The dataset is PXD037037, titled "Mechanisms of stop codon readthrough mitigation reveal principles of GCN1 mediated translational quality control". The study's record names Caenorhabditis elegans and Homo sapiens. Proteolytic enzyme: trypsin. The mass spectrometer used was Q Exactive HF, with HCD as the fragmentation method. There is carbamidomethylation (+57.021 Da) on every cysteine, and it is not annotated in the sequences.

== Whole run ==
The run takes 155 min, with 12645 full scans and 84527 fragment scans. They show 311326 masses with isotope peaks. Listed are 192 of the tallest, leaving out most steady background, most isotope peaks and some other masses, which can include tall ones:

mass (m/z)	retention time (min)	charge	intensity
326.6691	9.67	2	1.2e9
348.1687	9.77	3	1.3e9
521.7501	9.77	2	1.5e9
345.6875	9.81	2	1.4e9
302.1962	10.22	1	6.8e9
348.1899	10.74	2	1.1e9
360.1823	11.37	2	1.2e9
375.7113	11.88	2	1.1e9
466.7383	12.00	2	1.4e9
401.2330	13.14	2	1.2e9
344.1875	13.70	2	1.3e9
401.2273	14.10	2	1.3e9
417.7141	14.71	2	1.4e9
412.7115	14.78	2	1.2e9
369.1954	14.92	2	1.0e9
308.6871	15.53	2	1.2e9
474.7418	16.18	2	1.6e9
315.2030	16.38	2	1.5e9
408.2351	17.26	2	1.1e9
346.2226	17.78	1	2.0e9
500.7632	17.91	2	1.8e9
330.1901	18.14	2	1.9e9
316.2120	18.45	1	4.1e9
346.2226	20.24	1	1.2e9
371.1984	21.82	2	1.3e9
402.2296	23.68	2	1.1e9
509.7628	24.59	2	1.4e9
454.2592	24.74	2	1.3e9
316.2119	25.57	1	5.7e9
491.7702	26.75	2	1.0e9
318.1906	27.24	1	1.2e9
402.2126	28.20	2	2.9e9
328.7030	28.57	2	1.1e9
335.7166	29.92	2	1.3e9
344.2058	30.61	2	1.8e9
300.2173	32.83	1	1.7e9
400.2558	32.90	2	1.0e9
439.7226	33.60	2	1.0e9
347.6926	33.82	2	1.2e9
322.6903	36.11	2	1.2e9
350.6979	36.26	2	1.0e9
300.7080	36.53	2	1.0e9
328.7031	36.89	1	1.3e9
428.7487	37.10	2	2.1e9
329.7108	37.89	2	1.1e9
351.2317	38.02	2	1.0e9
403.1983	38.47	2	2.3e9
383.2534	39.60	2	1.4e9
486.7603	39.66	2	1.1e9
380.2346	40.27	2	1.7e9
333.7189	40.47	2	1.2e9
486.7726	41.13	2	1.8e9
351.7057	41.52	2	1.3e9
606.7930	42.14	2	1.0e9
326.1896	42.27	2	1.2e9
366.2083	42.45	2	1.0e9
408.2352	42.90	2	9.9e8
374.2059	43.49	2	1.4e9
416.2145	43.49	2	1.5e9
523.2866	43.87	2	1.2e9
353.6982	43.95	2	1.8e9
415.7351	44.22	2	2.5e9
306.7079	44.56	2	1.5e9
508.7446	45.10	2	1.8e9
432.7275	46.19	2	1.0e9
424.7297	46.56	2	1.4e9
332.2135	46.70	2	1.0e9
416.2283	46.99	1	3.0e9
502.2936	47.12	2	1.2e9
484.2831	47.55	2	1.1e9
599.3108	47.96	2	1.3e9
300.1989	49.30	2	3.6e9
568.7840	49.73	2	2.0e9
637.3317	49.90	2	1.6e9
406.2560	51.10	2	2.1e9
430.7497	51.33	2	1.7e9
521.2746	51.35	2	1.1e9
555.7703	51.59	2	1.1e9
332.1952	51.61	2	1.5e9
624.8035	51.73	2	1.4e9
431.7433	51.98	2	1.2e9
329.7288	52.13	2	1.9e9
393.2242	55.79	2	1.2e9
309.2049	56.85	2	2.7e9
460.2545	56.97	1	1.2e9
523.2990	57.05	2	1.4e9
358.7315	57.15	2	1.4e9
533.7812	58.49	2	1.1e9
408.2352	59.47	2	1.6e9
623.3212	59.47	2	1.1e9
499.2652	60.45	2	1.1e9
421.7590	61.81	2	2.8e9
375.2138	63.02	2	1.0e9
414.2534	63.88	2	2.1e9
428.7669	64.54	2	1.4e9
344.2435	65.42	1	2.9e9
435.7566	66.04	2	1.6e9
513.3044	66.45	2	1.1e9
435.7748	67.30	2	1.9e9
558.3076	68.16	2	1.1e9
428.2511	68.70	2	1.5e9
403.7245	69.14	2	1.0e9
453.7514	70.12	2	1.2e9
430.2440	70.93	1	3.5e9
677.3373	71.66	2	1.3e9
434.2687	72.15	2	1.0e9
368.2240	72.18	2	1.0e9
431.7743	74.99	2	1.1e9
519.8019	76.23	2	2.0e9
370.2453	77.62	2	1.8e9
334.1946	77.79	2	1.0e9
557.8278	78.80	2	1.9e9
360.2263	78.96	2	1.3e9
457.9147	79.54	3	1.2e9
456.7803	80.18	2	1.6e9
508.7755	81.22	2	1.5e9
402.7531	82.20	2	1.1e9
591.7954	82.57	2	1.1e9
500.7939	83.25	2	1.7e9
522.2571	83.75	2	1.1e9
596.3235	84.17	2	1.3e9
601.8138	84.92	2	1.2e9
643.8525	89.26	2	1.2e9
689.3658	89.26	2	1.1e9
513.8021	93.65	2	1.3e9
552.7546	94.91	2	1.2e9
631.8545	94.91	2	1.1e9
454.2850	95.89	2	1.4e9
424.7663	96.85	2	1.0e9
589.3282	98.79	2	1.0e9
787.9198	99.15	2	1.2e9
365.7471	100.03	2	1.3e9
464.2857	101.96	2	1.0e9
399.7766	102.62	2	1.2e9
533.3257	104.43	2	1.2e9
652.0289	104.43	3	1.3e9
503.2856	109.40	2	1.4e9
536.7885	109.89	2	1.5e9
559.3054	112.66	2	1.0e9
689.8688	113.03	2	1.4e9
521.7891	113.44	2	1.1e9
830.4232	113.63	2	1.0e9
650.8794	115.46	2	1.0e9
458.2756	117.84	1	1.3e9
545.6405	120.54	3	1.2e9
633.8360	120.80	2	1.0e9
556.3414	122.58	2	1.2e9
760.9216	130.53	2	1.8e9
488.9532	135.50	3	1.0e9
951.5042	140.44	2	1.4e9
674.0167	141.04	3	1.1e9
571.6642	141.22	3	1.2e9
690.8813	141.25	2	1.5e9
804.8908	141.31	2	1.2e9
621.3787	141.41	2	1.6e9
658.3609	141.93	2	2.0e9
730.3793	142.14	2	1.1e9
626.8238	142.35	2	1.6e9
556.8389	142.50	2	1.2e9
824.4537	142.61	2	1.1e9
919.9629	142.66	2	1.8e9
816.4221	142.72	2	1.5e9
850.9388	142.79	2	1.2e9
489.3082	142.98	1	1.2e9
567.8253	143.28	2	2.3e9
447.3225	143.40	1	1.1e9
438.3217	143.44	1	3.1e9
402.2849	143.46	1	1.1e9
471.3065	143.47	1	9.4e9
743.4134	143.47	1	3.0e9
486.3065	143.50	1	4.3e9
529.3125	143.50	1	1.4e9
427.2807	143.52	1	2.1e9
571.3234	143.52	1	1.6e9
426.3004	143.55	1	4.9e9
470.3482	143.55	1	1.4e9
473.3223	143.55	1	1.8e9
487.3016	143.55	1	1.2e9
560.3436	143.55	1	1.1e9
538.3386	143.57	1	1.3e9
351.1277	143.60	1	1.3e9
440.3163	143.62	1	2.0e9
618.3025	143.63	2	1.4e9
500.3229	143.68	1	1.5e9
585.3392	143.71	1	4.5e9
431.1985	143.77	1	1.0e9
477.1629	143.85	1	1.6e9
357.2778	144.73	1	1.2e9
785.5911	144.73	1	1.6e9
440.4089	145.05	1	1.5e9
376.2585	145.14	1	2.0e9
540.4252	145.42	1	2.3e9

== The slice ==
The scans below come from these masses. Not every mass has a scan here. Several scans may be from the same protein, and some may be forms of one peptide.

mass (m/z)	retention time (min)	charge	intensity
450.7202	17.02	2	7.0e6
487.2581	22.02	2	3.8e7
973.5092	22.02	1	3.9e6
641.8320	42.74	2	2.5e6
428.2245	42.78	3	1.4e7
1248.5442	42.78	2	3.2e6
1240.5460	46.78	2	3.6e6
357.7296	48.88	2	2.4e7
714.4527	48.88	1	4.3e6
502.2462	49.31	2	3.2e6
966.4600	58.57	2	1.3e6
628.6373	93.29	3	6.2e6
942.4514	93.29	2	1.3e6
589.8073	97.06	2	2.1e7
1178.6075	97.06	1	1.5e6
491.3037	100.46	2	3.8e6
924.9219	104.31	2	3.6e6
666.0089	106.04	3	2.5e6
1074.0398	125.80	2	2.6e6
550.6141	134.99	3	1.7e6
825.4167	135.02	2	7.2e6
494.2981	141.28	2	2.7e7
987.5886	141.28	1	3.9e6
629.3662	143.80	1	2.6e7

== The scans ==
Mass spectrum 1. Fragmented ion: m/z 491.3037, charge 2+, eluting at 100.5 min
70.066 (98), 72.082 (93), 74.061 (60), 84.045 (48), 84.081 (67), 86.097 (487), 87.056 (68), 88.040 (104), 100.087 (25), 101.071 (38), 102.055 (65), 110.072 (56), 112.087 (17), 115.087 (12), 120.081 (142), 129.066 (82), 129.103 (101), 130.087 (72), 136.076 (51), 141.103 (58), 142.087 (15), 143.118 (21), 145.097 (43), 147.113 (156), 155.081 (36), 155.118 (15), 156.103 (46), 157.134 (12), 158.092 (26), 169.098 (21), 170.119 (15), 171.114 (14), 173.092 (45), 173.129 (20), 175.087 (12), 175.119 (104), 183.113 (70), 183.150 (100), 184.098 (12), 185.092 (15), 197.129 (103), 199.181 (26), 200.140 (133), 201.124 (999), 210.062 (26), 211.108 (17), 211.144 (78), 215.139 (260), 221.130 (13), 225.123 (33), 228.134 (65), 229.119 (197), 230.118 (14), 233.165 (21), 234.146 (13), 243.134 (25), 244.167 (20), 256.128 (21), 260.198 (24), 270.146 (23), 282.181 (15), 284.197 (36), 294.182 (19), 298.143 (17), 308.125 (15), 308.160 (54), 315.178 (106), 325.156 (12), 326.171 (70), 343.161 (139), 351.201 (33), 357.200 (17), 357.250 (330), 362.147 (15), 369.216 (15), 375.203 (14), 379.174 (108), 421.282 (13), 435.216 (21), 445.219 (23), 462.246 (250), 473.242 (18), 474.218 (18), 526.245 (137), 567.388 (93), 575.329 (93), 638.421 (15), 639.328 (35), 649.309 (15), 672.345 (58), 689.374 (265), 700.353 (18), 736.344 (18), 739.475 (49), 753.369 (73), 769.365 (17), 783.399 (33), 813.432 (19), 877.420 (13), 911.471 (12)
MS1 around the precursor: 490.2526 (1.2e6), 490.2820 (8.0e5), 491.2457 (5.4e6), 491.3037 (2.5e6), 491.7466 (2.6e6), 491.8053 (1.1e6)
Putative peptide: EITAPIPLK (almost certain)
Protein: Transcriptional repressor NF-X1 homolog (nfx-1, Q18034)
Peaks accounted for: 70.066 [P immonium]; 74.061 [T immonium]; 84.045 [E-18 immonium]; 84.081 [K-17 immonium]; 86.097 [L/I immonium]; 102.055 [a1]; 129.103 [y1-18]; 130.087 [y1-17]; 147.113 [y1]; 215.139 [a2]; 225.123 [b2-18]; 243.134 [b2]; 260.198 [y2]; 270.146 [internal TAP]; 282.181 [internal API]; 284.197 [y5^2]; 326.171 [b3-18]; 357.250 [y3]; 421.282 [internal PIPL]; 567.388 [y5]; 638.421 [y6]; 739.475 [y7]

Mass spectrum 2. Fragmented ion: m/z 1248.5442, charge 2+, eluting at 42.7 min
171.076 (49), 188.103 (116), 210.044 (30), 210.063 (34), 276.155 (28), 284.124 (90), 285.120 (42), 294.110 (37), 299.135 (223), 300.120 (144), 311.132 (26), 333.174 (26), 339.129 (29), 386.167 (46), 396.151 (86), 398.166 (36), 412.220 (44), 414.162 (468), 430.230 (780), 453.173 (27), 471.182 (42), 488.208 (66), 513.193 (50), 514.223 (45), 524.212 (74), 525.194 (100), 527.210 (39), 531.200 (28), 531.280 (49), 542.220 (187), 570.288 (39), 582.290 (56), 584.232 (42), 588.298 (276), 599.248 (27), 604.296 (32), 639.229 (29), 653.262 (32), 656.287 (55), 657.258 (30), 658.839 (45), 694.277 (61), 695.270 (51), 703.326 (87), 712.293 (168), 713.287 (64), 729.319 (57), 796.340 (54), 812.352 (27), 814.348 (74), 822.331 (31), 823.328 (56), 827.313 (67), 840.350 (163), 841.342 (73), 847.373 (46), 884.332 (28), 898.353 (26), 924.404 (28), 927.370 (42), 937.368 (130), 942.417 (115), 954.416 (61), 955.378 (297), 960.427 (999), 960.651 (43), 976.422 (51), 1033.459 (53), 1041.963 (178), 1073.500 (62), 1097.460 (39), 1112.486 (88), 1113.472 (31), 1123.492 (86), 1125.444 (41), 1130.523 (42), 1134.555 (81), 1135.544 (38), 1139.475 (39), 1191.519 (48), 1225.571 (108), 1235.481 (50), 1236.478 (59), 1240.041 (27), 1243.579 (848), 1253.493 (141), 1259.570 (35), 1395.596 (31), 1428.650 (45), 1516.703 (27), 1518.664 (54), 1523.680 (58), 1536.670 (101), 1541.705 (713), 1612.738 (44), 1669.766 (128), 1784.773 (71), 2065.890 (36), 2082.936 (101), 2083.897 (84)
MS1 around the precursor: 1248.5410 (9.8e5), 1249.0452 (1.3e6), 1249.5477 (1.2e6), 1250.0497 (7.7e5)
Putative peptide: GGP[+15.9949]GEP[+15.9949]GQDGAP[+15.9949]GQP[+15.9949]GLP[+15.9949]GSDGTPGEK (more likely than not)
Protein: Nematode cuticle collagen N-terminal domain-containing protein (col-122, Q22183), if the peptide is right
Peaks accounted for: 171.076 [internal GP[+15.9949]]; 276.155 [y2]; 284.124 [internal PGE]; 285.120 [b4]; 299.135 [internal P[+15.9949]GQ]; 300.120 [internal P[+15.9949]GE]; 333.174 [y3]; 386.167 [a5]; 396.151 [b5-18]; 412.220 [y4-18]; 414.162 [b5]; 430.230 [y4]; 471.182 [internal P[+15.9949]GQDG]; 527.210 [b6]; 531.200 [internal P[+15.9949]GSDGT]; 531.280 [y5]; 542.220 [internal P[+15.9949]GQDGA]; 570.288 [y6-18]; 582.290 [internal P[+15.9949]GQP[+15.9949]GL]; 584.232 [b7]; 588.298 [y6]; 694.277 [b8-18]; 695.270 [b8-17]; 703.326 [y7]; 712.293 [b8]; 827.313 [b9]; 847.373 [y9]; 884.332 [b10]; 937.368 [b11-18]; 942.417 [y10-18]; 955.378 [b11]; 960.427 [y10]; 976.422 [y21-18^2]; 1033.459 [y22-17^2]; 1041.963 [y22^2]; 1073.500 [y11]; 1097.460 [y23-18^2]; 1125.444 [b13]; 1130.523 [y12]; 1191.519 [y25^2]; 1225.571 [y13-18]; 1235.481 [b14-18]; 1236.478 [b14-17]; 1240.041 [p-17^2]; 1243.579 [y13]; 1253.493 [b14]; 1428.650 [y15]; 1518.664 [b17-18]; 1523.680 [y16-18]; 1536.670 [b17]; 1541.705 [y16]; 1612.738 [y17]; 1669.766 [y18]; 1784.773 [y19]; 2065.890 [y22-17]; 2082.936 [y22]

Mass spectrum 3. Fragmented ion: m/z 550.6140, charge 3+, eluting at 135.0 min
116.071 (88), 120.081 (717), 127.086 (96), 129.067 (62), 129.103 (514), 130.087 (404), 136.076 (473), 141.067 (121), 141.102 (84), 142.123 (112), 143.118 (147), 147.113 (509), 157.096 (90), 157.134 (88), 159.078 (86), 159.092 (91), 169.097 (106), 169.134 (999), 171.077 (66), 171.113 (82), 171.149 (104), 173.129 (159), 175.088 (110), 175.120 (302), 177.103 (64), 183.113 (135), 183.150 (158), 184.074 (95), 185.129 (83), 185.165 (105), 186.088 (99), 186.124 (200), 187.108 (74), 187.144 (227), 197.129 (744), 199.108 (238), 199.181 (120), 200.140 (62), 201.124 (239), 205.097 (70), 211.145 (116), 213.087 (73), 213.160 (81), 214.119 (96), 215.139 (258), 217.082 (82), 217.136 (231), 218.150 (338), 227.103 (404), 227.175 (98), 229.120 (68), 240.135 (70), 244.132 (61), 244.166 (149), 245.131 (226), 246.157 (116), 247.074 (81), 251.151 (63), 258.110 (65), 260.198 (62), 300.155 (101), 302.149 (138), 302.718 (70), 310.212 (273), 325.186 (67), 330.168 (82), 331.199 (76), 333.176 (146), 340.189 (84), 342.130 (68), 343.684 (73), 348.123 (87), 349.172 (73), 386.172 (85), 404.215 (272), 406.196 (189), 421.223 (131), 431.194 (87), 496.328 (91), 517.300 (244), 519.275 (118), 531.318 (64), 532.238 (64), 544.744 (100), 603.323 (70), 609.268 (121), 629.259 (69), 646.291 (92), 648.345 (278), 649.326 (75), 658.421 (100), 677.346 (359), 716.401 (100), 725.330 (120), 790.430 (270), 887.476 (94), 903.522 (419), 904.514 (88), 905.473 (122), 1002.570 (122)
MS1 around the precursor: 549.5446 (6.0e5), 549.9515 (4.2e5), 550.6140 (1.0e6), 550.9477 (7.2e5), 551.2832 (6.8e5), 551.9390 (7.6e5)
Putative peptide: ITDMANVGSLMIADAK (almost certain)
Protein: Late endosomal/lysosomal adaptor and MAPK and MTOR activator 5 (lmtr-5, O17268)
Peaks accounted for: 129.103 [y1-18]; 130.087 [y1-17]; 147.113 [y1]; 187.144 [a2]; 197.129 [b2-18]; 200.140 [y2-18]; 201.124 [y2-17]; 215.139 [b2]; 218.150 [y2]; 244.132 [internal VGS]; 258.110 [internal ADA]; 300.155 [internal IAD]; 330.168 [b3]; 333.176 [y3]; 348.123 [internal TDM]; 404.215 [y4]; 431.194 [internal MIAD]; 517.300 [y5]; 532.238 [b5]; 629.259 [b6-17]; 646.291 [b6]; 648.345 [y6]; 887.476 [y9-18]; 905.473 [y9]

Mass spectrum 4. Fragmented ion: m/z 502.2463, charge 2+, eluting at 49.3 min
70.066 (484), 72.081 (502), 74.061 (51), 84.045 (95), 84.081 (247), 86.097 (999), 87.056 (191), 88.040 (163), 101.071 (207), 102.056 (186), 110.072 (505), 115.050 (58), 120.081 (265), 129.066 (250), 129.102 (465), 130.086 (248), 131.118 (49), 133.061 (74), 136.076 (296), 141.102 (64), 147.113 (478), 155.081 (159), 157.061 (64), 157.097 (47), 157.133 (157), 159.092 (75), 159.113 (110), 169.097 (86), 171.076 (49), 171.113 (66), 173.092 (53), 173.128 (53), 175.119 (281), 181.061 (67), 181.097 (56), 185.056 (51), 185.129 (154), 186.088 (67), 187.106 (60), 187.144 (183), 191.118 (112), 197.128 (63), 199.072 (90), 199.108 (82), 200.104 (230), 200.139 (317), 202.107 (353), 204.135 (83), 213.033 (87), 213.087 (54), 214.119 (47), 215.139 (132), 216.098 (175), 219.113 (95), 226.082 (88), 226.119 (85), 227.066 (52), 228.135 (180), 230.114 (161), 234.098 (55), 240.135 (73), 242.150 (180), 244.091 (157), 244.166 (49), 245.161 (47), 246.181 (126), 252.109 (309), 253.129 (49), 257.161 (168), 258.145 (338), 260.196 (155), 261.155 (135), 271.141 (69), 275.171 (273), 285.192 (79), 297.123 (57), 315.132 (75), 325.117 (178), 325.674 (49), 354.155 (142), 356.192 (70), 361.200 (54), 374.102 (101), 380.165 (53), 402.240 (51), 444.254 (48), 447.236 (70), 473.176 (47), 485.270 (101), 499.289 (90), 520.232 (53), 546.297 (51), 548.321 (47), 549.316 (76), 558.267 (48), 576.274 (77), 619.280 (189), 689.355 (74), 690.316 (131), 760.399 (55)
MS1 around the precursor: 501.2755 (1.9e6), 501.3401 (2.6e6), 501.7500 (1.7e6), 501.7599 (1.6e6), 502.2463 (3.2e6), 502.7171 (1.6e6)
Putative peptide: NEAIEWNK (almost certain)
Protein: Multifunctional procollagen lysine hydroxylase and glycosyltransferase (let-268, Q20679)
Peaks accounted for: 84.045 [E-18 immonium]; 84.081 [K-17 immonium]; 86.097 [L/I immonium]; 87.056 [a1]; 102.056 [E immonium]; 129.102 [y1-18]; 130.086 [y1-17]; 147.113 [y1]; 159.092 [W immonium]; 216.098 [a2]; 226.082 [b2-18]; 227.066 [b2-17]; 244.091 [b2]; 261.155 [y2]; 297.123 [b3-18]; 315.132 [b3]; 447.236 [y3]; 558.267 [y4-18]; 576.274 [y4]; 689.355 [y5]; 760.399 [y6]

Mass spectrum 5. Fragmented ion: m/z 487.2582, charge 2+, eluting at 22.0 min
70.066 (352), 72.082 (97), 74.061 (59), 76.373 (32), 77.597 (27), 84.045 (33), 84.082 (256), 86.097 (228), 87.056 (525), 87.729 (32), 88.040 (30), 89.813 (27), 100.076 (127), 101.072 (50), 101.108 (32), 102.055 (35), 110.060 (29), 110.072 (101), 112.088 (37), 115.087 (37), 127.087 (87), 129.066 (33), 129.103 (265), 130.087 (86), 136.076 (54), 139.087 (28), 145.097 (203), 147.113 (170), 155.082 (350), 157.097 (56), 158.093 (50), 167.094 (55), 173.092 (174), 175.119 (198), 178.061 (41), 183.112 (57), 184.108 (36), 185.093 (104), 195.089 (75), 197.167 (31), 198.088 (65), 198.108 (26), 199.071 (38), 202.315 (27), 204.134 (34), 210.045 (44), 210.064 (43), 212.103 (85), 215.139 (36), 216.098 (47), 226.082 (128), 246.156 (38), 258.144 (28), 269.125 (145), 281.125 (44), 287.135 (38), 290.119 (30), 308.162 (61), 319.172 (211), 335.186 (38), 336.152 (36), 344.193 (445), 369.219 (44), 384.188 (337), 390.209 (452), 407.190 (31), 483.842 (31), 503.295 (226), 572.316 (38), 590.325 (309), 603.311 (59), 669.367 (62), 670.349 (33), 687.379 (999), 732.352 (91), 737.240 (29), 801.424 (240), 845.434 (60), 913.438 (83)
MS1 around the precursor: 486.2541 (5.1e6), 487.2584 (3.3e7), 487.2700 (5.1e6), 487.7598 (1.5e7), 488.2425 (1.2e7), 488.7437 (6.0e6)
Putative peptide: ATNPSIAGSR (almost certain)
Protein: Dolichyl-diphosphooligosaccharide--protein glycosyltransferase 48 kDa subunit (ostb-1, P45971)
Peaks accounted for: 70.066 [P immonium]; 74.061 [T immonium]; 86.097 [L/I immonium]; 87.056 [N immonium]; 101.072 [internal AG-28]; 112.088 [R-17 immonium]; 129.066 [internal AG]; 145.097 [a2]; 155.082 [b2-18]; 157.097 [internal PS-28]; 158.093 [y1-17]; 173.092 [b2]; 175.119 [y1]; 184.108 [internal NP-28]; 185.093 [internal PS]; 198.088 [internal TN-18]; 212.103 [internal NP]; 216.098 [internal TN]; 269.125 [b3-18]; 287.135 [b3]; 319.172 [y3]; 335.186 [y7-18^2]; 344.193 [y7^2]; 384.188 [b4]; 390.209 [y4]; 503.295 [y5]; 572.316 [y6-18]; 590.325 [y6]; 669.367 [y7-18]; 670.349 [y7-17]; 687.379 [y7]; 801.424 [y8]

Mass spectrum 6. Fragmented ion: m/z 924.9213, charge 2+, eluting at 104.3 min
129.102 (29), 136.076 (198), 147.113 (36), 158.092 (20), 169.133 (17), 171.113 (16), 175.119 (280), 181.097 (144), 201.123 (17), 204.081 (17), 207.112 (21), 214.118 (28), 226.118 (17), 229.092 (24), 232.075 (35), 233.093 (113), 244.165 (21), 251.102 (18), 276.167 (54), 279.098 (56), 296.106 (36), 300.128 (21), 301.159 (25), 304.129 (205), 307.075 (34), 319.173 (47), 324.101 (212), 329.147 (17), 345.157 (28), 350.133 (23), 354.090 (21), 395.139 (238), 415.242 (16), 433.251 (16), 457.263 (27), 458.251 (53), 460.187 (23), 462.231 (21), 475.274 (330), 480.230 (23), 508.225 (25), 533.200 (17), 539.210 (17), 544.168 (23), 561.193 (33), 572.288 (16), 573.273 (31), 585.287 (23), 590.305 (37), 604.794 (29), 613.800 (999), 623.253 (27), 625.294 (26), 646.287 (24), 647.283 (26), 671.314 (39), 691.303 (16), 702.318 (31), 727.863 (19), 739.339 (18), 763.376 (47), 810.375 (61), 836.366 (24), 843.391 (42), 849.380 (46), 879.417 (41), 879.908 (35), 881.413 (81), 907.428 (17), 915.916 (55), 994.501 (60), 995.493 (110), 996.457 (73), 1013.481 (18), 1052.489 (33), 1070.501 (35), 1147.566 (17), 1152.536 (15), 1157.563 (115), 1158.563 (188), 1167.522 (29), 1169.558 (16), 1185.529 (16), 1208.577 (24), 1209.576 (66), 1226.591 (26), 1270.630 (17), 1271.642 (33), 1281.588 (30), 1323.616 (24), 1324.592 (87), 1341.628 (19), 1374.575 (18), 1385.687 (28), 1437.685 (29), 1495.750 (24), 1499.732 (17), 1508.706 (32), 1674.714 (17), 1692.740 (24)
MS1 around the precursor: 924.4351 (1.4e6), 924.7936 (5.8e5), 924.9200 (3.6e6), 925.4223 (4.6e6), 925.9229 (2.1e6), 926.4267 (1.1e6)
Putative peptide: YCAIDGGVFFEDGSRR (about even); alternatively YCALDGGVFFEDGSRR (about even)
Leucine and isoleucine cannot be told apart here.
Protein: Nematode cuticle collagen N-terminal domain-containing protein (col-122, Q22183)
Peaks accounted for (best match): 136.076 [Y immonium]; 158.092 [y1-17]; 175.119 [y1]; 204.081 [internal CA-28]; 214.118 [internal GGV]; 232.075 [internal CA]; 296.106 [a2]; 324.101 [b2]; 329.147 [internal DGGV]; 345.157 [internal CAI]; 395.139 [b3]; 457.263 [y4-18]; 458.251 [y4-17]; 460.187 [internal CAID]; 475.274 [y4]; 480.230 [a4]; 508.225 [b4]; 572.288 [y5-18]; 573.273 [y5-17]; 585.287 [y10^2]; 590.305 [y5]; 604.794 [y11-18^2]; 613.800 [y11^2]; 623.253 [b5]; 671.314 [y12^2]; 702.318 [y6-17]; 727.863 [y13^2]; 763.376 [y14^2]; 836.366 [b8]; 843.391 [y15^2]; 849.380 [y7-17]; 915.916 [p-18^2]; 996.457 [y8-17]; 1013.481 [y8]; 1152.536 [y10-17]; 1169.558 [y10]; 1208.577 [y11-18]; 1209.576 [y11-17]; 1226.591 [y11]; 1323.616 [y12-18]; 1324.592 [y12-17]; 1341.628 [y12]; 1374.575 [b12]; 1437.685 [y13-17]; 1508.706 [y14-17]; 1674.714 [b15]

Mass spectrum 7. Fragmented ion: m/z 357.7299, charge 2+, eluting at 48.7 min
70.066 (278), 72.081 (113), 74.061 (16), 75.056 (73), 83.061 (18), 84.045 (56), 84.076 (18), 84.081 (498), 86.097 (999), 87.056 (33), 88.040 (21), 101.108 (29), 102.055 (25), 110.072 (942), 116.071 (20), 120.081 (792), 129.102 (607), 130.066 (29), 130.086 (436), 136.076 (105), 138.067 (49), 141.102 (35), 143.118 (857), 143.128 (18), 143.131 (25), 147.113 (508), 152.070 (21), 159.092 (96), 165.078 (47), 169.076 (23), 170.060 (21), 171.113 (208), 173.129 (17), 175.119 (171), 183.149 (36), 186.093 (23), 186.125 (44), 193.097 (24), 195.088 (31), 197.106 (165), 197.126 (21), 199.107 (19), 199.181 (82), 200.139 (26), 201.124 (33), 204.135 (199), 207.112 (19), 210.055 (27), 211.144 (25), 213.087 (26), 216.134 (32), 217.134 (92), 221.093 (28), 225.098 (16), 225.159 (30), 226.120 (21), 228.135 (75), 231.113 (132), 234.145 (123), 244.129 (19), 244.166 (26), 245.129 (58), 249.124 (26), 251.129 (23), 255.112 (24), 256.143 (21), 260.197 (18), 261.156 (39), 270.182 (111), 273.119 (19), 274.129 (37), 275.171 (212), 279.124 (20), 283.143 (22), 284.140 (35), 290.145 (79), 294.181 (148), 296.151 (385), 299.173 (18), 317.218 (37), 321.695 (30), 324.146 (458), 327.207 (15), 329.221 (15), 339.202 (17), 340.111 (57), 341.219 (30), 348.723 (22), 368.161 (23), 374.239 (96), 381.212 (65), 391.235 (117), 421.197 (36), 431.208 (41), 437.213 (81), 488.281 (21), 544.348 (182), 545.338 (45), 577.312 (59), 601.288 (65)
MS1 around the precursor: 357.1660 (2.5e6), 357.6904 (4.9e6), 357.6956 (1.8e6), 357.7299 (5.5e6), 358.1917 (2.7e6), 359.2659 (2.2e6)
Putative peptide: GIGLVAGK (highly likely)
Protein: Dolichyl-diphosphooligosaccharide--protein glycosyltransferase 48 kDa subunit (ostb-1, P45971)
Peaks accounted for: 72.081 [V immonium]; 84.081 [K-17 immonium]; 86.097 [L/I immonium]; 101.108 [K immonium]; 129.102 [y1-18]; 130.086 [y1-17]; 143.118 [a2]; 147.113 [y1]; 171.113 [b2]; 186.125 [y2-18]; 200.139 [a3]; 204.135 [y2]; 228.135 [b3]; 244.166 [y5^2]; 270.182 [internal GLV]; 275.171 [y3]; 329.221 [y7^2]; 341.219 [b4]; 348.723 [p-18^2]; 374.239 [y4]; 544.348 [y6]

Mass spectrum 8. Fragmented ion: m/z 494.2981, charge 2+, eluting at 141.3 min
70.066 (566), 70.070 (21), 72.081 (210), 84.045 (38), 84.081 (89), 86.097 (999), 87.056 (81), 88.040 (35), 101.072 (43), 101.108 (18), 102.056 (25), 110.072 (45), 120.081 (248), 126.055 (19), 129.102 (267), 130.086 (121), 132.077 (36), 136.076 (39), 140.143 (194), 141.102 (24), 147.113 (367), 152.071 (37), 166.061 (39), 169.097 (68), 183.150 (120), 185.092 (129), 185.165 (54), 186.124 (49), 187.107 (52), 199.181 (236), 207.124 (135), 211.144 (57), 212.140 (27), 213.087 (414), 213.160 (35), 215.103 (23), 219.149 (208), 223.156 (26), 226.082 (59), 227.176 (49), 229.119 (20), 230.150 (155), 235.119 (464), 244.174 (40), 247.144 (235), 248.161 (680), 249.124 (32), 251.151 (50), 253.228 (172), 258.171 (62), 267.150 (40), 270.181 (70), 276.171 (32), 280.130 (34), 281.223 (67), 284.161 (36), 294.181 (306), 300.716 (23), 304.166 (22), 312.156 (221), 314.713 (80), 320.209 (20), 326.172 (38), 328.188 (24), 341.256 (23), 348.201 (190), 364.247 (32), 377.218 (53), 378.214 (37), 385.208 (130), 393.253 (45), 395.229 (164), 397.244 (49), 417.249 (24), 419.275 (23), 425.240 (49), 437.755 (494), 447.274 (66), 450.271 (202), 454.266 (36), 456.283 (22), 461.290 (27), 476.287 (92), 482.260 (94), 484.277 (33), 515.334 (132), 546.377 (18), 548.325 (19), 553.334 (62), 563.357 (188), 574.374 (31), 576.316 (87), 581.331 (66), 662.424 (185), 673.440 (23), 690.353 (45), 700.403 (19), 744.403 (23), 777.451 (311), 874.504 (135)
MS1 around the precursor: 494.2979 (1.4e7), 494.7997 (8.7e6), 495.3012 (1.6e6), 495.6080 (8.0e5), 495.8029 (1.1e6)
Putative peptide: LPDVLGVFK (almost certain)
Protein: Dolichyl-diphosphooligosaccharide--protein glycosyltransferase 48 kDa subunit (ostb-1, P45971)
Peaks accounted for: 70.066 [P immonium]; 72.081 [V immonium]; 84.081 [K-17 immonium]; 86.097 [L/I immonium]; 88.040 [D immonium]; 101.108 [K immonium]; 120.081 [F immonium]; 129.102 [y1-18]; 130.086 [y1-17]; 147.113 [y1]; 183.150 [a2]; 185.092 [internal PD-28]; 185.165 [internal VL-28]; 187.107 [internal DV-28]; 211.144 [b2]; 213.087 [internal PD]; 213.160 [internal VL]; 215.103 [internal DV]; 219.149 [internal VF-28]; 247.144 [internal VF]; 270.181 [internal VLG]; 276.171 [y2-18]; 294.181 [y2]; 304.166 [internal GVF]; 312.156 [internal PDV]; 326.172 [b3]; 328.188 [internal DVL]; 385.208 [internal DVLG]; 393.253 [y3]; 397.244 [a4]; 417.249 [internal LGVF]; 425.240 [b4]; 437.755 [y8^2]; 450.271 [y4]; 482.260 [internal PDVLG]; 563.357 [y5]; 581.331 [internal PDVLGV]; 662.424 [y6]; 777.451 [y7]; 874.504 [y8]

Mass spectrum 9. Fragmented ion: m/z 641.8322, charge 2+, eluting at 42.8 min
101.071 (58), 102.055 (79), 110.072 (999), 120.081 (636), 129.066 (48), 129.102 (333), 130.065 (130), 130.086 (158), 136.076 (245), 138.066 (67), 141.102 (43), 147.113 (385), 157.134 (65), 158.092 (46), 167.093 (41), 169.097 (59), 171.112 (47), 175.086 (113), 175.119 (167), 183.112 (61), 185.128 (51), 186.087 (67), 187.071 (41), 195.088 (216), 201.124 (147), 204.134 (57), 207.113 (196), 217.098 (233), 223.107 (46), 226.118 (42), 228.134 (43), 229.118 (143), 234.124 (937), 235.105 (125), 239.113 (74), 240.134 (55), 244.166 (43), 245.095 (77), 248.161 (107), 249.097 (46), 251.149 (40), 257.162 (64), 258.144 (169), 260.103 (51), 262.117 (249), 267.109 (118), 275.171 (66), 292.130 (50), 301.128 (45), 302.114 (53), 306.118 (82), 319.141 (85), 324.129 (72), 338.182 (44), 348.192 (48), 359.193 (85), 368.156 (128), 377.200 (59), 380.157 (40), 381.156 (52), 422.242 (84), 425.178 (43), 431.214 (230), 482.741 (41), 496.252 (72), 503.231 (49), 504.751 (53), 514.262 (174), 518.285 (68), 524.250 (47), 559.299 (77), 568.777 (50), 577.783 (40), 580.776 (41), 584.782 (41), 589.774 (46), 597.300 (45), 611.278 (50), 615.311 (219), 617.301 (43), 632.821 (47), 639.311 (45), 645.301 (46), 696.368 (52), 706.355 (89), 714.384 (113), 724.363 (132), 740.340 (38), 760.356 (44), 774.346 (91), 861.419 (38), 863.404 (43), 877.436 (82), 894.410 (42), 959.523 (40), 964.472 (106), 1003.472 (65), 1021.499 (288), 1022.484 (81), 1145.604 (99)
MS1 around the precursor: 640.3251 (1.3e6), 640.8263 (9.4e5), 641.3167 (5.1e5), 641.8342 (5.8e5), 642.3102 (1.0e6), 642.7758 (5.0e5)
Putative peptide: HGETVSIHFQK (almost certain)
Protein: Late endosomal/lysosomal adaptor and MAPK and MTOR activator 5 (lmtr-5, O17268)
Peaks accounted for: 101.071 [Q immonium]; 102.055 [E immonium]; 110.072 [H immonium]; 120.081 [F immonium]; 129.102 [y1-18]; 130.086 [y1-17]; 147.113 [y1]; 167.093 [a2]; 195.088 [b2]; 257.162 [y2-18]; 258.144 [y2-17]; 275.171 [y2]; 306.118 [b3-18]; 324.129 [b3]; 338.182 [internal SIH]; 422.242 [y3]; 425.178 [b4]; 431.214 [b8^2]; 496.252 [a5]; 504.751 [b9^2]; 524.250 [b5]; 559.299 [y4]; 568.777 [b10^2]; 611.278 [b6]; 632.821 [p-18^2]; 696.368 [a7]; 706.355 [b7-18]; 724.363 [b7]; 861.419 [b8]; 959.523 [y8]; 1145.604 [y10]
Likely co-fragmented peptide: NFGSYVTHETK, 2+, precursor 641.81. Ions: 248.161 [y2]; 262.117 [b2]; 319.141 [b3]; 514.262 [y4]; 615.311 [y5]; 714.384 [y6]; 877.436 [y7]; 964.472 [y8]; 1021.499 [y9]

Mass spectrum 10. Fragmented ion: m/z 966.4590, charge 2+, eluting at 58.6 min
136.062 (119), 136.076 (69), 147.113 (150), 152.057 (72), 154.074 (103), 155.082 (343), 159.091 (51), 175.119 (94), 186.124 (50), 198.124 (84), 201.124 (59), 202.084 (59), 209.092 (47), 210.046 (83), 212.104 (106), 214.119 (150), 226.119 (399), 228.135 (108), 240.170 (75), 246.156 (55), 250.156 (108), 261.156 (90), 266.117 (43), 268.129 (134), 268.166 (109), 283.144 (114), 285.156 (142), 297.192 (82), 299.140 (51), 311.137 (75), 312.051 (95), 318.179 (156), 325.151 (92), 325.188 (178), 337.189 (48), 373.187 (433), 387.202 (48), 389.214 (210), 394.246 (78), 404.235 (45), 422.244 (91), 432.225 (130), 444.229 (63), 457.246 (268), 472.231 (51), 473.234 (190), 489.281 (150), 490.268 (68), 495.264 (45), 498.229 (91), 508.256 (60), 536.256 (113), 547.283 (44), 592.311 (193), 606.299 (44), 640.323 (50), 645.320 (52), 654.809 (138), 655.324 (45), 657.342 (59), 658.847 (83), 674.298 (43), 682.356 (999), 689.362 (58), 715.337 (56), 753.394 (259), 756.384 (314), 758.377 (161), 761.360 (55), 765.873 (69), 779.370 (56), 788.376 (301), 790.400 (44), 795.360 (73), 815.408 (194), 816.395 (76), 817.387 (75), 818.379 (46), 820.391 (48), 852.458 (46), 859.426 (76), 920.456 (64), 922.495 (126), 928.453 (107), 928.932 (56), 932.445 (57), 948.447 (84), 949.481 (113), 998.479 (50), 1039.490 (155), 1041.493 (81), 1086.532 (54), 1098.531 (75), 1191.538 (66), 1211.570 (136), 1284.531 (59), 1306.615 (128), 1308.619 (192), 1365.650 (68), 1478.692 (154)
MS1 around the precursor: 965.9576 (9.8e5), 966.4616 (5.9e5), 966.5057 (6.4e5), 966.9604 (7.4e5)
Putative peptide: unidentified

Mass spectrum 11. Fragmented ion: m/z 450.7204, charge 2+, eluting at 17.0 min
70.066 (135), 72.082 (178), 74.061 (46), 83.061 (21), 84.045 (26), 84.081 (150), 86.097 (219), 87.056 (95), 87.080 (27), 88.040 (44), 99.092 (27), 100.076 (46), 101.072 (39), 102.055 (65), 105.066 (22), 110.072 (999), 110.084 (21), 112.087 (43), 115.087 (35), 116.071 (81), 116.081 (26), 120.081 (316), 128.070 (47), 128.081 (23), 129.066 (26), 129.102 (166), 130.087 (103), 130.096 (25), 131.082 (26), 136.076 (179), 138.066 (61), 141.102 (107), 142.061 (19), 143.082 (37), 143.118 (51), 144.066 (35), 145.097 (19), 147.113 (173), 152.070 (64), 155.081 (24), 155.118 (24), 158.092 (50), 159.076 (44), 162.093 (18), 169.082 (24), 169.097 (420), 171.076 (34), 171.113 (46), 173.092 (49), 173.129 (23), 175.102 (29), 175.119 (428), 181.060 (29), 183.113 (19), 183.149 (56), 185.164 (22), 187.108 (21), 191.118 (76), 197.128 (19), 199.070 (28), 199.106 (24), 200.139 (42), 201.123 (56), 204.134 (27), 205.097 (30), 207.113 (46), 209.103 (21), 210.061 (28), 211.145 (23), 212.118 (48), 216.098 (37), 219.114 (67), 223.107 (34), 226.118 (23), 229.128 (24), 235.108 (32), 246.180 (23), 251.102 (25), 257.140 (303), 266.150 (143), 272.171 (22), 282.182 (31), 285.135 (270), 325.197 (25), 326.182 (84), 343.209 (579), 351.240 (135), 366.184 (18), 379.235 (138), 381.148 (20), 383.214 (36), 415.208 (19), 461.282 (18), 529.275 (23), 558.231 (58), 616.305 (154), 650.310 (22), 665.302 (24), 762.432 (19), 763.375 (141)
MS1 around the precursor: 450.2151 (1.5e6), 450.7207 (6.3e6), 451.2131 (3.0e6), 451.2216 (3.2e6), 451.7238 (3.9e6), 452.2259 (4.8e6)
Putative peptide: HFSQEPR (about even)
Protein: Pleckstrin homology domain-containing family M member 1 (PLEKHM1, Q9Y4G2, Homo sapiens), if the peptide is right
Peaks accounted for: 70.066 [P immonium]; 84.045 [E-18 immonium]; 101.072 [Q immonium]; 102.055 [E immonium]; 110.072 [H immonium]; 112.087 [R-17 immonium]; 120.081 [F immonium]; 158.092 [y1-17]; 175.119 [y1]; 257.140 [a2]; 272.171 [y2]; 285.135 [b2]; 529.275 [y4]; 616.305 [y5]; 763.375 [y6]

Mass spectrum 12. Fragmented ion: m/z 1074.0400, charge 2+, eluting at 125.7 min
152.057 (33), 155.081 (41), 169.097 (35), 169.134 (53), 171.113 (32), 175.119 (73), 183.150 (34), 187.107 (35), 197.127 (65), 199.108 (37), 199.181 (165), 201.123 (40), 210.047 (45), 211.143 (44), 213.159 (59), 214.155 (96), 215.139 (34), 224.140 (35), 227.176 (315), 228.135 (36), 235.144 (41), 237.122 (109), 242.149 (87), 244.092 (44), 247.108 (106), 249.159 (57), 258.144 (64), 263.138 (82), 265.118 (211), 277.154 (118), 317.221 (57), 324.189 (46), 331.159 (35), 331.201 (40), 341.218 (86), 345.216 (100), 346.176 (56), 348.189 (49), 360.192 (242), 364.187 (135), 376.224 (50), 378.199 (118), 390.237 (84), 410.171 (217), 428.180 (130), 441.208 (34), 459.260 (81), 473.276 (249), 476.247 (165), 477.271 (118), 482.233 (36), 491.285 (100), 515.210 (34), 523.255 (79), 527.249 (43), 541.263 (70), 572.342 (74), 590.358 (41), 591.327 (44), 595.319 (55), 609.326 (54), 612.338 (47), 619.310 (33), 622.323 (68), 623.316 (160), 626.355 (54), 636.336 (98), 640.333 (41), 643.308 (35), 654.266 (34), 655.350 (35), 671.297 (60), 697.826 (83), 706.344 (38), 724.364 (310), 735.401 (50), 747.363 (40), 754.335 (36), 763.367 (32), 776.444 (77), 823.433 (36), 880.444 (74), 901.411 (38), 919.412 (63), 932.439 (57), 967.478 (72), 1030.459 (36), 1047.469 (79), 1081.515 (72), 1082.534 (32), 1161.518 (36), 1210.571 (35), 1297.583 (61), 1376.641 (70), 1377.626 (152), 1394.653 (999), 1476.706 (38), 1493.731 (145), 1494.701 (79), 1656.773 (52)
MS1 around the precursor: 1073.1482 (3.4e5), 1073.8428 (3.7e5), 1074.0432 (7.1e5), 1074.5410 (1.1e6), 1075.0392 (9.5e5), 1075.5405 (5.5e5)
Putative peptide: LLYTYVPSENSGVTFGANSK (almost certain)
Protein: Probable delta-1-pyrroline-5-carboxylate synthase (alh-13, P54889)
Peaks accounted for: 169.134 [internal VP-28]; 197.127 [internal VP]; 199.181 [a2]; 201.123 [internal VT]; 227.176 [b2]; 235.144 [internal YV-28]; 237.122 [internal YT-28]; 244.092 [internal EN]; 247.108 [internal YT-18]; 249.159 [internal LY-28]; 258.144 [internal GVT]; 263.138 [internal YV]; 265.118 [internal YT]; 277.154 [internal LY]; 331.159 [y3-17]; 346.176 [internal TYV-18]; 348.189 [y3]; 360.192 [internal YVP]; 364.187 [internal TYV]; 378.199 [internal LYT]; 390.237 [b3]; 410.171 [internal YTY-18]; 428.180 [internal YTY]; 473.276 [b4-18]; 476.247 [y5]; 491.285 [b4]; 515.210 [internal PSENS]; 527.249 [internal YTYV]; 541.263 [y11^2]; 623.316 [y6]; 636.336 [b5-18]; 697.826 [y14^2]; 706.344 [y7-18]; 724.364 [y7]; 735.401 [b6-18]; 747.363 [y15^2]; 823.433 [y8]; 880.444 [y9]; 967.478 [y10]; 1081.515 [y11]; 1210.571 [y12]; 1297.583 [y13]; 1376.641 [y14-18]; 1377.626 [y14-17]; 1394.653 [y14]; 1476.706 [y15-17]; 1493.731 [y15]; 1656.773 [y16]

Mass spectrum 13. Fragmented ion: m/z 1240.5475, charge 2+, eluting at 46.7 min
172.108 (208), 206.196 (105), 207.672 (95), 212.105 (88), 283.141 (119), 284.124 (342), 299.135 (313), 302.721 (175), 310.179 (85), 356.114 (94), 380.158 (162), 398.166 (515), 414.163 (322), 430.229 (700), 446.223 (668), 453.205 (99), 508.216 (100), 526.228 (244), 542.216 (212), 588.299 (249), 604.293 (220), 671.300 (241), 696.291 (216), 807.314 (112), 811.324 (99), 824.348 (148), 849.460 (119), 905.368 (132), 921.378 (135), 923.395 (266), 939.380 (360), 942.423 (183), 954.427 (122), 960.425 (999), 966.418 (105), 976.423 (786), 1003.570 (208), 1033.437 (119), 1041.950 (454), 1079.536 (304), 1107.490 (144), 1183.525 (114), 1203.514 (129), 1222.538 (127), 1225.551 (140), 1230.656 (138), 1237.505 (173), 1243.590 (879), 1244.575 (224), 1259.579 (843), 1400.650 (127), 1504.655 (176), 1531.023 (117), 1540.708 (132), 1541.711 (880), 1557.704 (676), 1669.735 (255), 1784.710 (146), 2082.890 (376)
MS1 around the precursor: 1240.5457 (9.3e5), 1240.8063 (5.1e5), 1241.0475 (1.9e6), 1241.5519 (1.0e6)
Putative peptide: GGPGEP[+15.9949]GQDGAP[+15.9949]GQPGLP[+15.9949]GSDGTP[+15.9949]GEK (less likely); alternatively GGPGEP[+15.9949]GQDGAP[+15.9949]GQP[+15.9949]GLPGSDGTP[+15.9949]GEK (less likely); alternatively GGPGEP[+15.9949]GQDGAP[+15.9949]GQP[+15.9949]GLP[+15.9949]GSDGTPGEK (less likely)
Same sequence; the site is what is uncertain.
Protein: Nematode cuticle collagen N-terminal domain-containing protein (col-122, Q22183), if the peptide is right
Peaks accounted for (best match): 212.105 [b3]; 283.141 [internal GQP]; 284.124 [internal PGE]; 299.135 [internal P[+15.9949]GQ]; 380.158 [b5-18]; 398.166 [b5]; 414.163 [internal P[+15.9949]GQD]; 446.223 [y4]; 453.205 [internal P[+15.9949]GQPG]; 542.216 [internal P[+15.9949]GQDGA]; 604.293 [y6]; 696.291 [b8]; 811.324 [b9]; 921.378 [b11-18]; 939.380 [b11]; 976.423 [y10]; 1033.437 [y22-17^2]; 1041.950 [y22^2]; 1183.525 [y25^2]; 1203.514 [y26-17^2]; 1225.551 [y13-18]; 1237.505 [b14]; 1243.590 [y13]; 1504.655 [b17]; 1541.711 [y16]; 1669.735 [y18]; 2082.890 [y22]

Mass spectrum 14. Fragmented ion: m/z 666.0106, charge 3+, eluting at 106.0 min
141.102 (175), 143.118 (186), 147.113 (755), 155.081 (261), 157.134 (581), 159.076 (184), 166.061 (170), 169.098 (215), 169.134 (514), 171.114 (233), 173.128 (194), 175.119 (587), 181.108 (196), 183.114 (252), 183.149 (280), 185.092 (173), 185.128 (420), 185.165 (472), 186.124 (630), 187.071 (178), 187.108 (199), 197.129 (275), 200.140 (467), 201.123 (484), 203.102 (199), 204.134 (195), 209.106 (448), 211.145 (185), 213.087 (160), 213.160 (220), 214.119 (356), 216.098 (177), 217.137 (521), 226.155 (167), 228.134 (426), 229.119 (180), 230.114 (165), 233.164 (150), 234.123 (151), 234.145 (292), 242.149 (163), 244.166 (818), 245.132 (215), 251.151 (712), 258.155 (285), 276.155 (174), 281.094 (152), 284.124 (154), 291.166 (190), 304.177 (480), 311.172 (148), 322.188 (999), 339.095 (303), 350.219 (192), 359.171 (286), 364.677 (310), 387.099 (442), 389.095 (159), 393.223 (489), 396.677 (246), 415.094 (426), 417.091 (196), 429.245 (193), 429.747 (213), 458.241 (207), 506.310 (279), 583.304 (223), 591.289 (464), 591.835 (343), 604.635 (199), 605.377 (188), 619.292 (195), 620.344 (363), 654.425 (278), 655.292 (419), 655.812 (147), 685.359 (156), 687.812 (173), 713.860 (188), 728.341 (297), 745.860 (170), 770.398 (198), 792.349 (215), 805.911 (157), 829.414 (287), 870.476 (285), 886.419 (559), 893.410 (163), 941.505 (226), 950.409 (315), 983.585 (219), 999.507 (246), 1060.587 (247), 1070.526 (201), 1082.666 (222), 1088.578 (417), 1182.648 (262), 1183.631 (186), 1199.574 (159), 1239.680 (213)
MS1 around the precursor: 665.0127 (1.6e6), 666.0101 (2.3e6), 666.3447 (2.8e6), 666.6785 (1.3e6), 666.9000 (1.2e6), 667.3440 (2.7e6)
Putative peptide: ALHALVQEALGTHGFEM[+15.9949]R (almost certain)
Protein: Probable delta-1-pyrroline-5-carboxylate synthase (alh-13, P54889)
Peaks accounted for: 157.134 [a2]; 175.119 [y1]; 185.128 [b2]; 242.149 [internal ALG]; 258.155 [y2-64]; 304.177 [b3-18]; 322.188 [b3]; 364.677 [y6-64^2]; 393.223 [b4]; 396.677 [y6^2]; 506.310 [b5]; 591.289 [y5-64]; 604.635 [y16^3]; 605.377 [b6]; 655.292 [y5]; 687.812 [y12-17^2]; 713.860 [y13-64^2]; 745.860 [y13^2]; 792.349 [y6]; 829.414 [b16-17^2]; 886.419 [y8-64]; 950.409 [y8]; 999.507 [y9-64]

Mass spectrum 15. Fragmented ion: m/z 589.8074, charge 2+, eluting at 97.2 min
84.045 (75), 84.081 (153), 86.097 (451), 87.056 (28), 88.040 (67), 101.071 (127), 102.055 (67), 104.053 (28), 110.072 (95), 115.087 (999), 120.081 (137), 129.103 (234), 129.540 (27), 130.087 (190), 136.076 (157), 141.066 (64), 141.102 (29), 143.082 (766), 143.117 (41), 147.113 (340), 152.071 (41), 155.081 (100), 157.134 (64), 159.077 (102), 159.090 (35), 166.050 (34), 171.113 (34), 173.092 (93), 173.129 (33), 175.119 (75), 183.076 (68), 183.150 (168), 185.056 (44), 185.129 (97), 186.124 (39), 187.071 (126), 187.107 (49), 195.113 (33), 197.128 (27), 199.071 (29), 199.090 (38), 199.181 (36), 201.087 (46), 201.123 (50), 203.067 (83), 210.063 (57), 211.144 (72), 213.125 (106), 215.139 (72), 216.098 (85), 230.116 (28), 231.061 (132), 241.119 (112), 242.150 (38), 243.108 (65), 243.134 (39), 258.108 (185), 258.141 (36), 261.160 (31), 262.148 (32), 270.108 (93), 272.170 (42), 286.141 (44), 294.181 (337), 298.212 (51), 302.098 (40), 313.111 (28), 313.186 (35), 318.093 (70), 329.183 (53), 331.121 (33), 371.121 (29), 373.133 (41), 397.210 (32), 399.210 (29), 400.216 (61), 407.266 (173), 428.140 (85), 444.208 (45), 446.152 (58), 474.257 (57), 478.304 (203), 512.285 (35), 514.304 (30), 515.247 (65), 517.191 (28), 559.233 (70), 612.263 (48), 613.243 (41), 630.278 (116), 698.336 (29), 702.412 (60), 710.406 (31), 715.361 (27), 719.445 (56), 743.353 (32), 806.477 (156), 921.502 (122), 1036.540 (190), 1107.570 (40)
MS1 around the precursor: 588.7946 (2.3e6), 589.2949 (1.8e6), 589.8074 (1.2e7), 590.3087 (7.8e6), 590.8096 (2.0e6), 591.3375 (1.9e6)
Putative peptide: AADDSQLALFK (almost certain)
Protein: Dolichyl-diphosphooligosaccharide--protein glycosyltransferase 48 kDa subunit (ostb-1, P45971)
Peaks accounted for: 84.045 [Q-17 immonium]; 84.081 [K-17 immonium]; 86.097 [L/I immonium]; 88.040 [D immonium]; 101.071 [Q immonium]; 115.087 [a2]; 120.081 [F immonium]; 129.103 [y1-18]; 130.087 [y1-17]; 143.082 [b2]; 147.113 [y1]; 157.134 [internal LA-28]; 159.077 [internal AD-28]; 185.056 [internal DS-18]; 185.129 [internal LA]; 187.071 [internal AD]; 203.067 [internal DS]; 216.098 [internal SQ]; 230.116 [a3]; 231.061 [internal DD]; 242.150 [internal QL]; 258.108 [b3]; 261.160 [internal LF]; 294.181 [y2]; 298.212 [internal LAL]; 302.098 [internal ADD]; 313.186 [internal QLA]; 318.093 [internal DDS]; 329.183 [internal SQL]; 373.133 [b4]; 400.216 [internal SQLA]; 407.266 [y3]; 444.208 [internal DSQL]; 446.152 [internal DDSQ]; 478.304 [y4]; 702.412 [y6-17]; 719.445 [y6]; 806.477 [y7]; 921.502 [y8]; 1036.540 [y9]; 1107.570 [y10]

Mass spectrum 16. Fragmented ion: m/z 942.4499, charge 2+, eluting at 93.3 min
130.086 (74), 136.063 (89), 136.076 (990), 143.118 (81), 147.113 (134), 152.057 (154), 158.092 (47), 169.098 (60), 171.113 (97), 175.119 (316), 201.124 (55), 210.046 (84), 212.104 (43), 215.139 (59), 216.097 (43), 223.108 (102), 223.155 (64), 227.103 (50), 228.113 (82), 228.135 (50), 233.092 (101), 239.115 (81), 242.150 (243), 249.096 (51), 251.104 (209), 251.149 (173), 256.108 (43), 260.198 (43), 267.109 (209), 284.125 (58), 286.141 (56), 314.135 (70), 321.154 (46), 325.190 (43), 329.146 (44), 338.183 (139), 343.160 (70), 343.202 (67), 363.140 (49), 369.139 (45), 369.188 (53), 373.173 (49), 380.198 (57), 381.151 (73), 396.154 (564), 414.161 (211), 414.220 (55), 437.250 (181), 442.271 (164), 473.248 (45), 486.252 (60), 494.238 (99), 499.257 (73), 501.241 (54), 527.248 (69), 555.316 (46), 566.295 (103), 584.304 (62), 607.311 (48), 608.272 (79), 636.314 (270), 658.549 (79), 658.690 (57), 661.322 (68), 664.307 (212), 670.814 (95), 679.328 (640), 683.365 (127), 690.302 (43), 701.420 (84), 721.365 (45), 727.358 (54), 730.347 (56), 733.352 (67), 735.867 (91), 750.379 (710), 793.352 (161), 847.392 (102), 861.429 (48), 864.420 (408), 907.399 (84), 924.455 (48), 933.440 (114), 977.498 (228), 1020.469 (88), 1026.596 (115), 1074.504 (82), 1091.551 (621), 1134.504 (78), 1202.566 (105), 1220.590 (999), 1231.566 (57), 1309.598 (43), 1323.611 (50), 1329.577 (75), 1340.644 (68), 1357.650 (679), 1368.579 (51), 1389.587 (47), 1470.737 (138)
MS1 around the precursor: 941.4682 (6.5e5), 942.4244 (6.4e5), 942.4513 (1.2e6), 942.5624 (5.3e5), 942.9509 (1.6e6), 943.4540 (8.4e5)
Putative peptide: YSYLHENLNPSEVYR (almost certain)
Protein: Probable delta-1-pyrroline-5-carboxylate synthase (alh-13, P54889)
Peaks accounted for: 136.076 [Y immonium]; 158.092 [y1-17]; 175.119 [y1]; 212.104 [internal NP]; 223.108 [a2]; 223.155 [internal LH-28]; 228.135 [internal NL]; 233.092 [b2-18]; 239.115 [internal HE-28]; 249.096 [internal HE-18]; 251.104 [b2]; 251.149 [internal LH]; 267.109 [internal HE]; 314.135 [internal PSE]; 321.154 [y2-17]; 338.183 [y2]; 363.140 [internal HEN-18]; 381.151 [internal HEN]; 396.154 [b3-18]; 414.161 [b3]; 437.250 [y3]; 494.238 [internal LHEN]; 499.257 [a4]; 527.248 [b4]; 566.295 [y4]; 636.314 [a5]; 664.307 [b5]; 670.814 [y11-17^2]; 679.328 [y11^2]; 727.358 [y12-17^2]; 733.352 [y6-17]; 735.867 [y12^2]; 750.379 [y6]; 793.352 [b6]; 847.392 [y7-17]; 864.420 [y7]; 907.399 [b7]; 933.440 [p-18^2]; 977.498 [y8]; 1020.469 [b8]; 1074.504 [y9-17]; 1091.551 [y9]; 1134.504 [b9]; 1202.566 [y10-18]; 1220.590 [y10]; 1231.566 [b10]; 1340.644 [y11-17]; 1357.650 [y11]; 1470.737 [y12]

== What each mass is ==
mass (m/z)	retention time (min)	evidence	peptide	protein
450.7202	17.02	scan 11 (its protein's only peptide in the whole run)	HFSQEPR (uncertain)	PLEKHM1, if the peptide is right (rests on one peptide)
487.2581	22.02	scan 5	ATNPSIAGSR	ostb-1
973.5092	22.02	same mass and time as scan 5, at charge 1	ATNPSIAGSR	ostb-1
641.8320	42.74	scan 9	HGETVSIHFQK	lmtr-5
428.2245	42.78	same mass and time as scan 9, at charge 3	HGETVSIHFQK	lmtr-5
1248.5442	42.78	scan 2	GGP[+15.9949]GEP[+15.9949]GQDGAP[+15.9949]GQP[+15.9949]GLP[+15.9949]GSDGTPGEK (uncertain)	col-122, if the peptide is right
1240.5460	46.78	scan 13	GGPGEP[+15.9949]GQDGAP[+15.9949]GQPGLP[+15.9949]GSDGTP[+15.9949]GEK (only a guess)	col-122, if the peptide is right
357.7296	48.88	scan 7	GIGLVAGK	ostb-1
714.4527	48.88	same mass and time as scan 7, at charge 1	GIGLVAGK	ostb-1
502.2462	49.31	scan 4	NEAIEWNK	let-268
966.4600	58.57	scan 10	not assigned	-
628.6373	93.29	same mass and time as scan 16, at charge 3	YSYLHENLNPSEVYR	alh-13
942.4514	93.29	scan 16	YSYLHENLNPSEVYR	alh-13
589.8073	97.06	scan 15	AADDSQLALFK	ostb-1
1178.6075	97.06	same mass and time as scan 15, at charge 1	AADDSQLALFK	ostb-1
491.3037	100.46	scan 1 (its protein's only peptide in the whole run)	EITAPIPLK	nfx-1 (rests on one peptide)
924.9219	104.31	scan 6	YCAIDGGVFFEDGSRR (I or L uncertain)	col-122
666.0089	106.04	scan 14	ALHALVQEALGTHGFEM[+15.9949]R	alh-13
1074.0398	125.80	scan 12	LLYTYVPSENSGVTFGANSK	alh-13
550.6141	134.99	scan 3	ITDMANVGSLMIADAK	lmtr-5
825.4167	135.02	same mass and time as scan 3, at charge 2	ITDMANVGSLMIADAK	lmtr-5
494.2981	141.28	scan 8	LPDVLGVFK	ostb-1
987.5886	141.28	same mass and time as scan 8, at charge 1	LPDVLGVFK	ostb-1
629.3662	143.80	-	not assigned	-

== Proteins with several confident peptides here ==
- Scans 3 and 9: 2 peptides of Late endosomal/lysosomal adaptor and MAPK and MTOR activator 5 (lmtr-5, O17268). These scans cover residues 37-52 and 85-95 of its 95 residues.
- Scans 5, 7, 8 and 15: 4 peptides of Dolichyl-diphosphooligosaccharide--protein glycosyltransferase 48 kDa subunit (ostb-1, P45971). These scans cover residues 54-64, 177-184, 209-218 and 359-367 of its 445 residues.
- Scans 12, 14 and 16: 3 peptides of Probable delta-1-pyrroline-5-carboxylate synthase (alh-13, P54889). These scans cover residues 279-298, 509-526 and 775-789 of its 802 residues.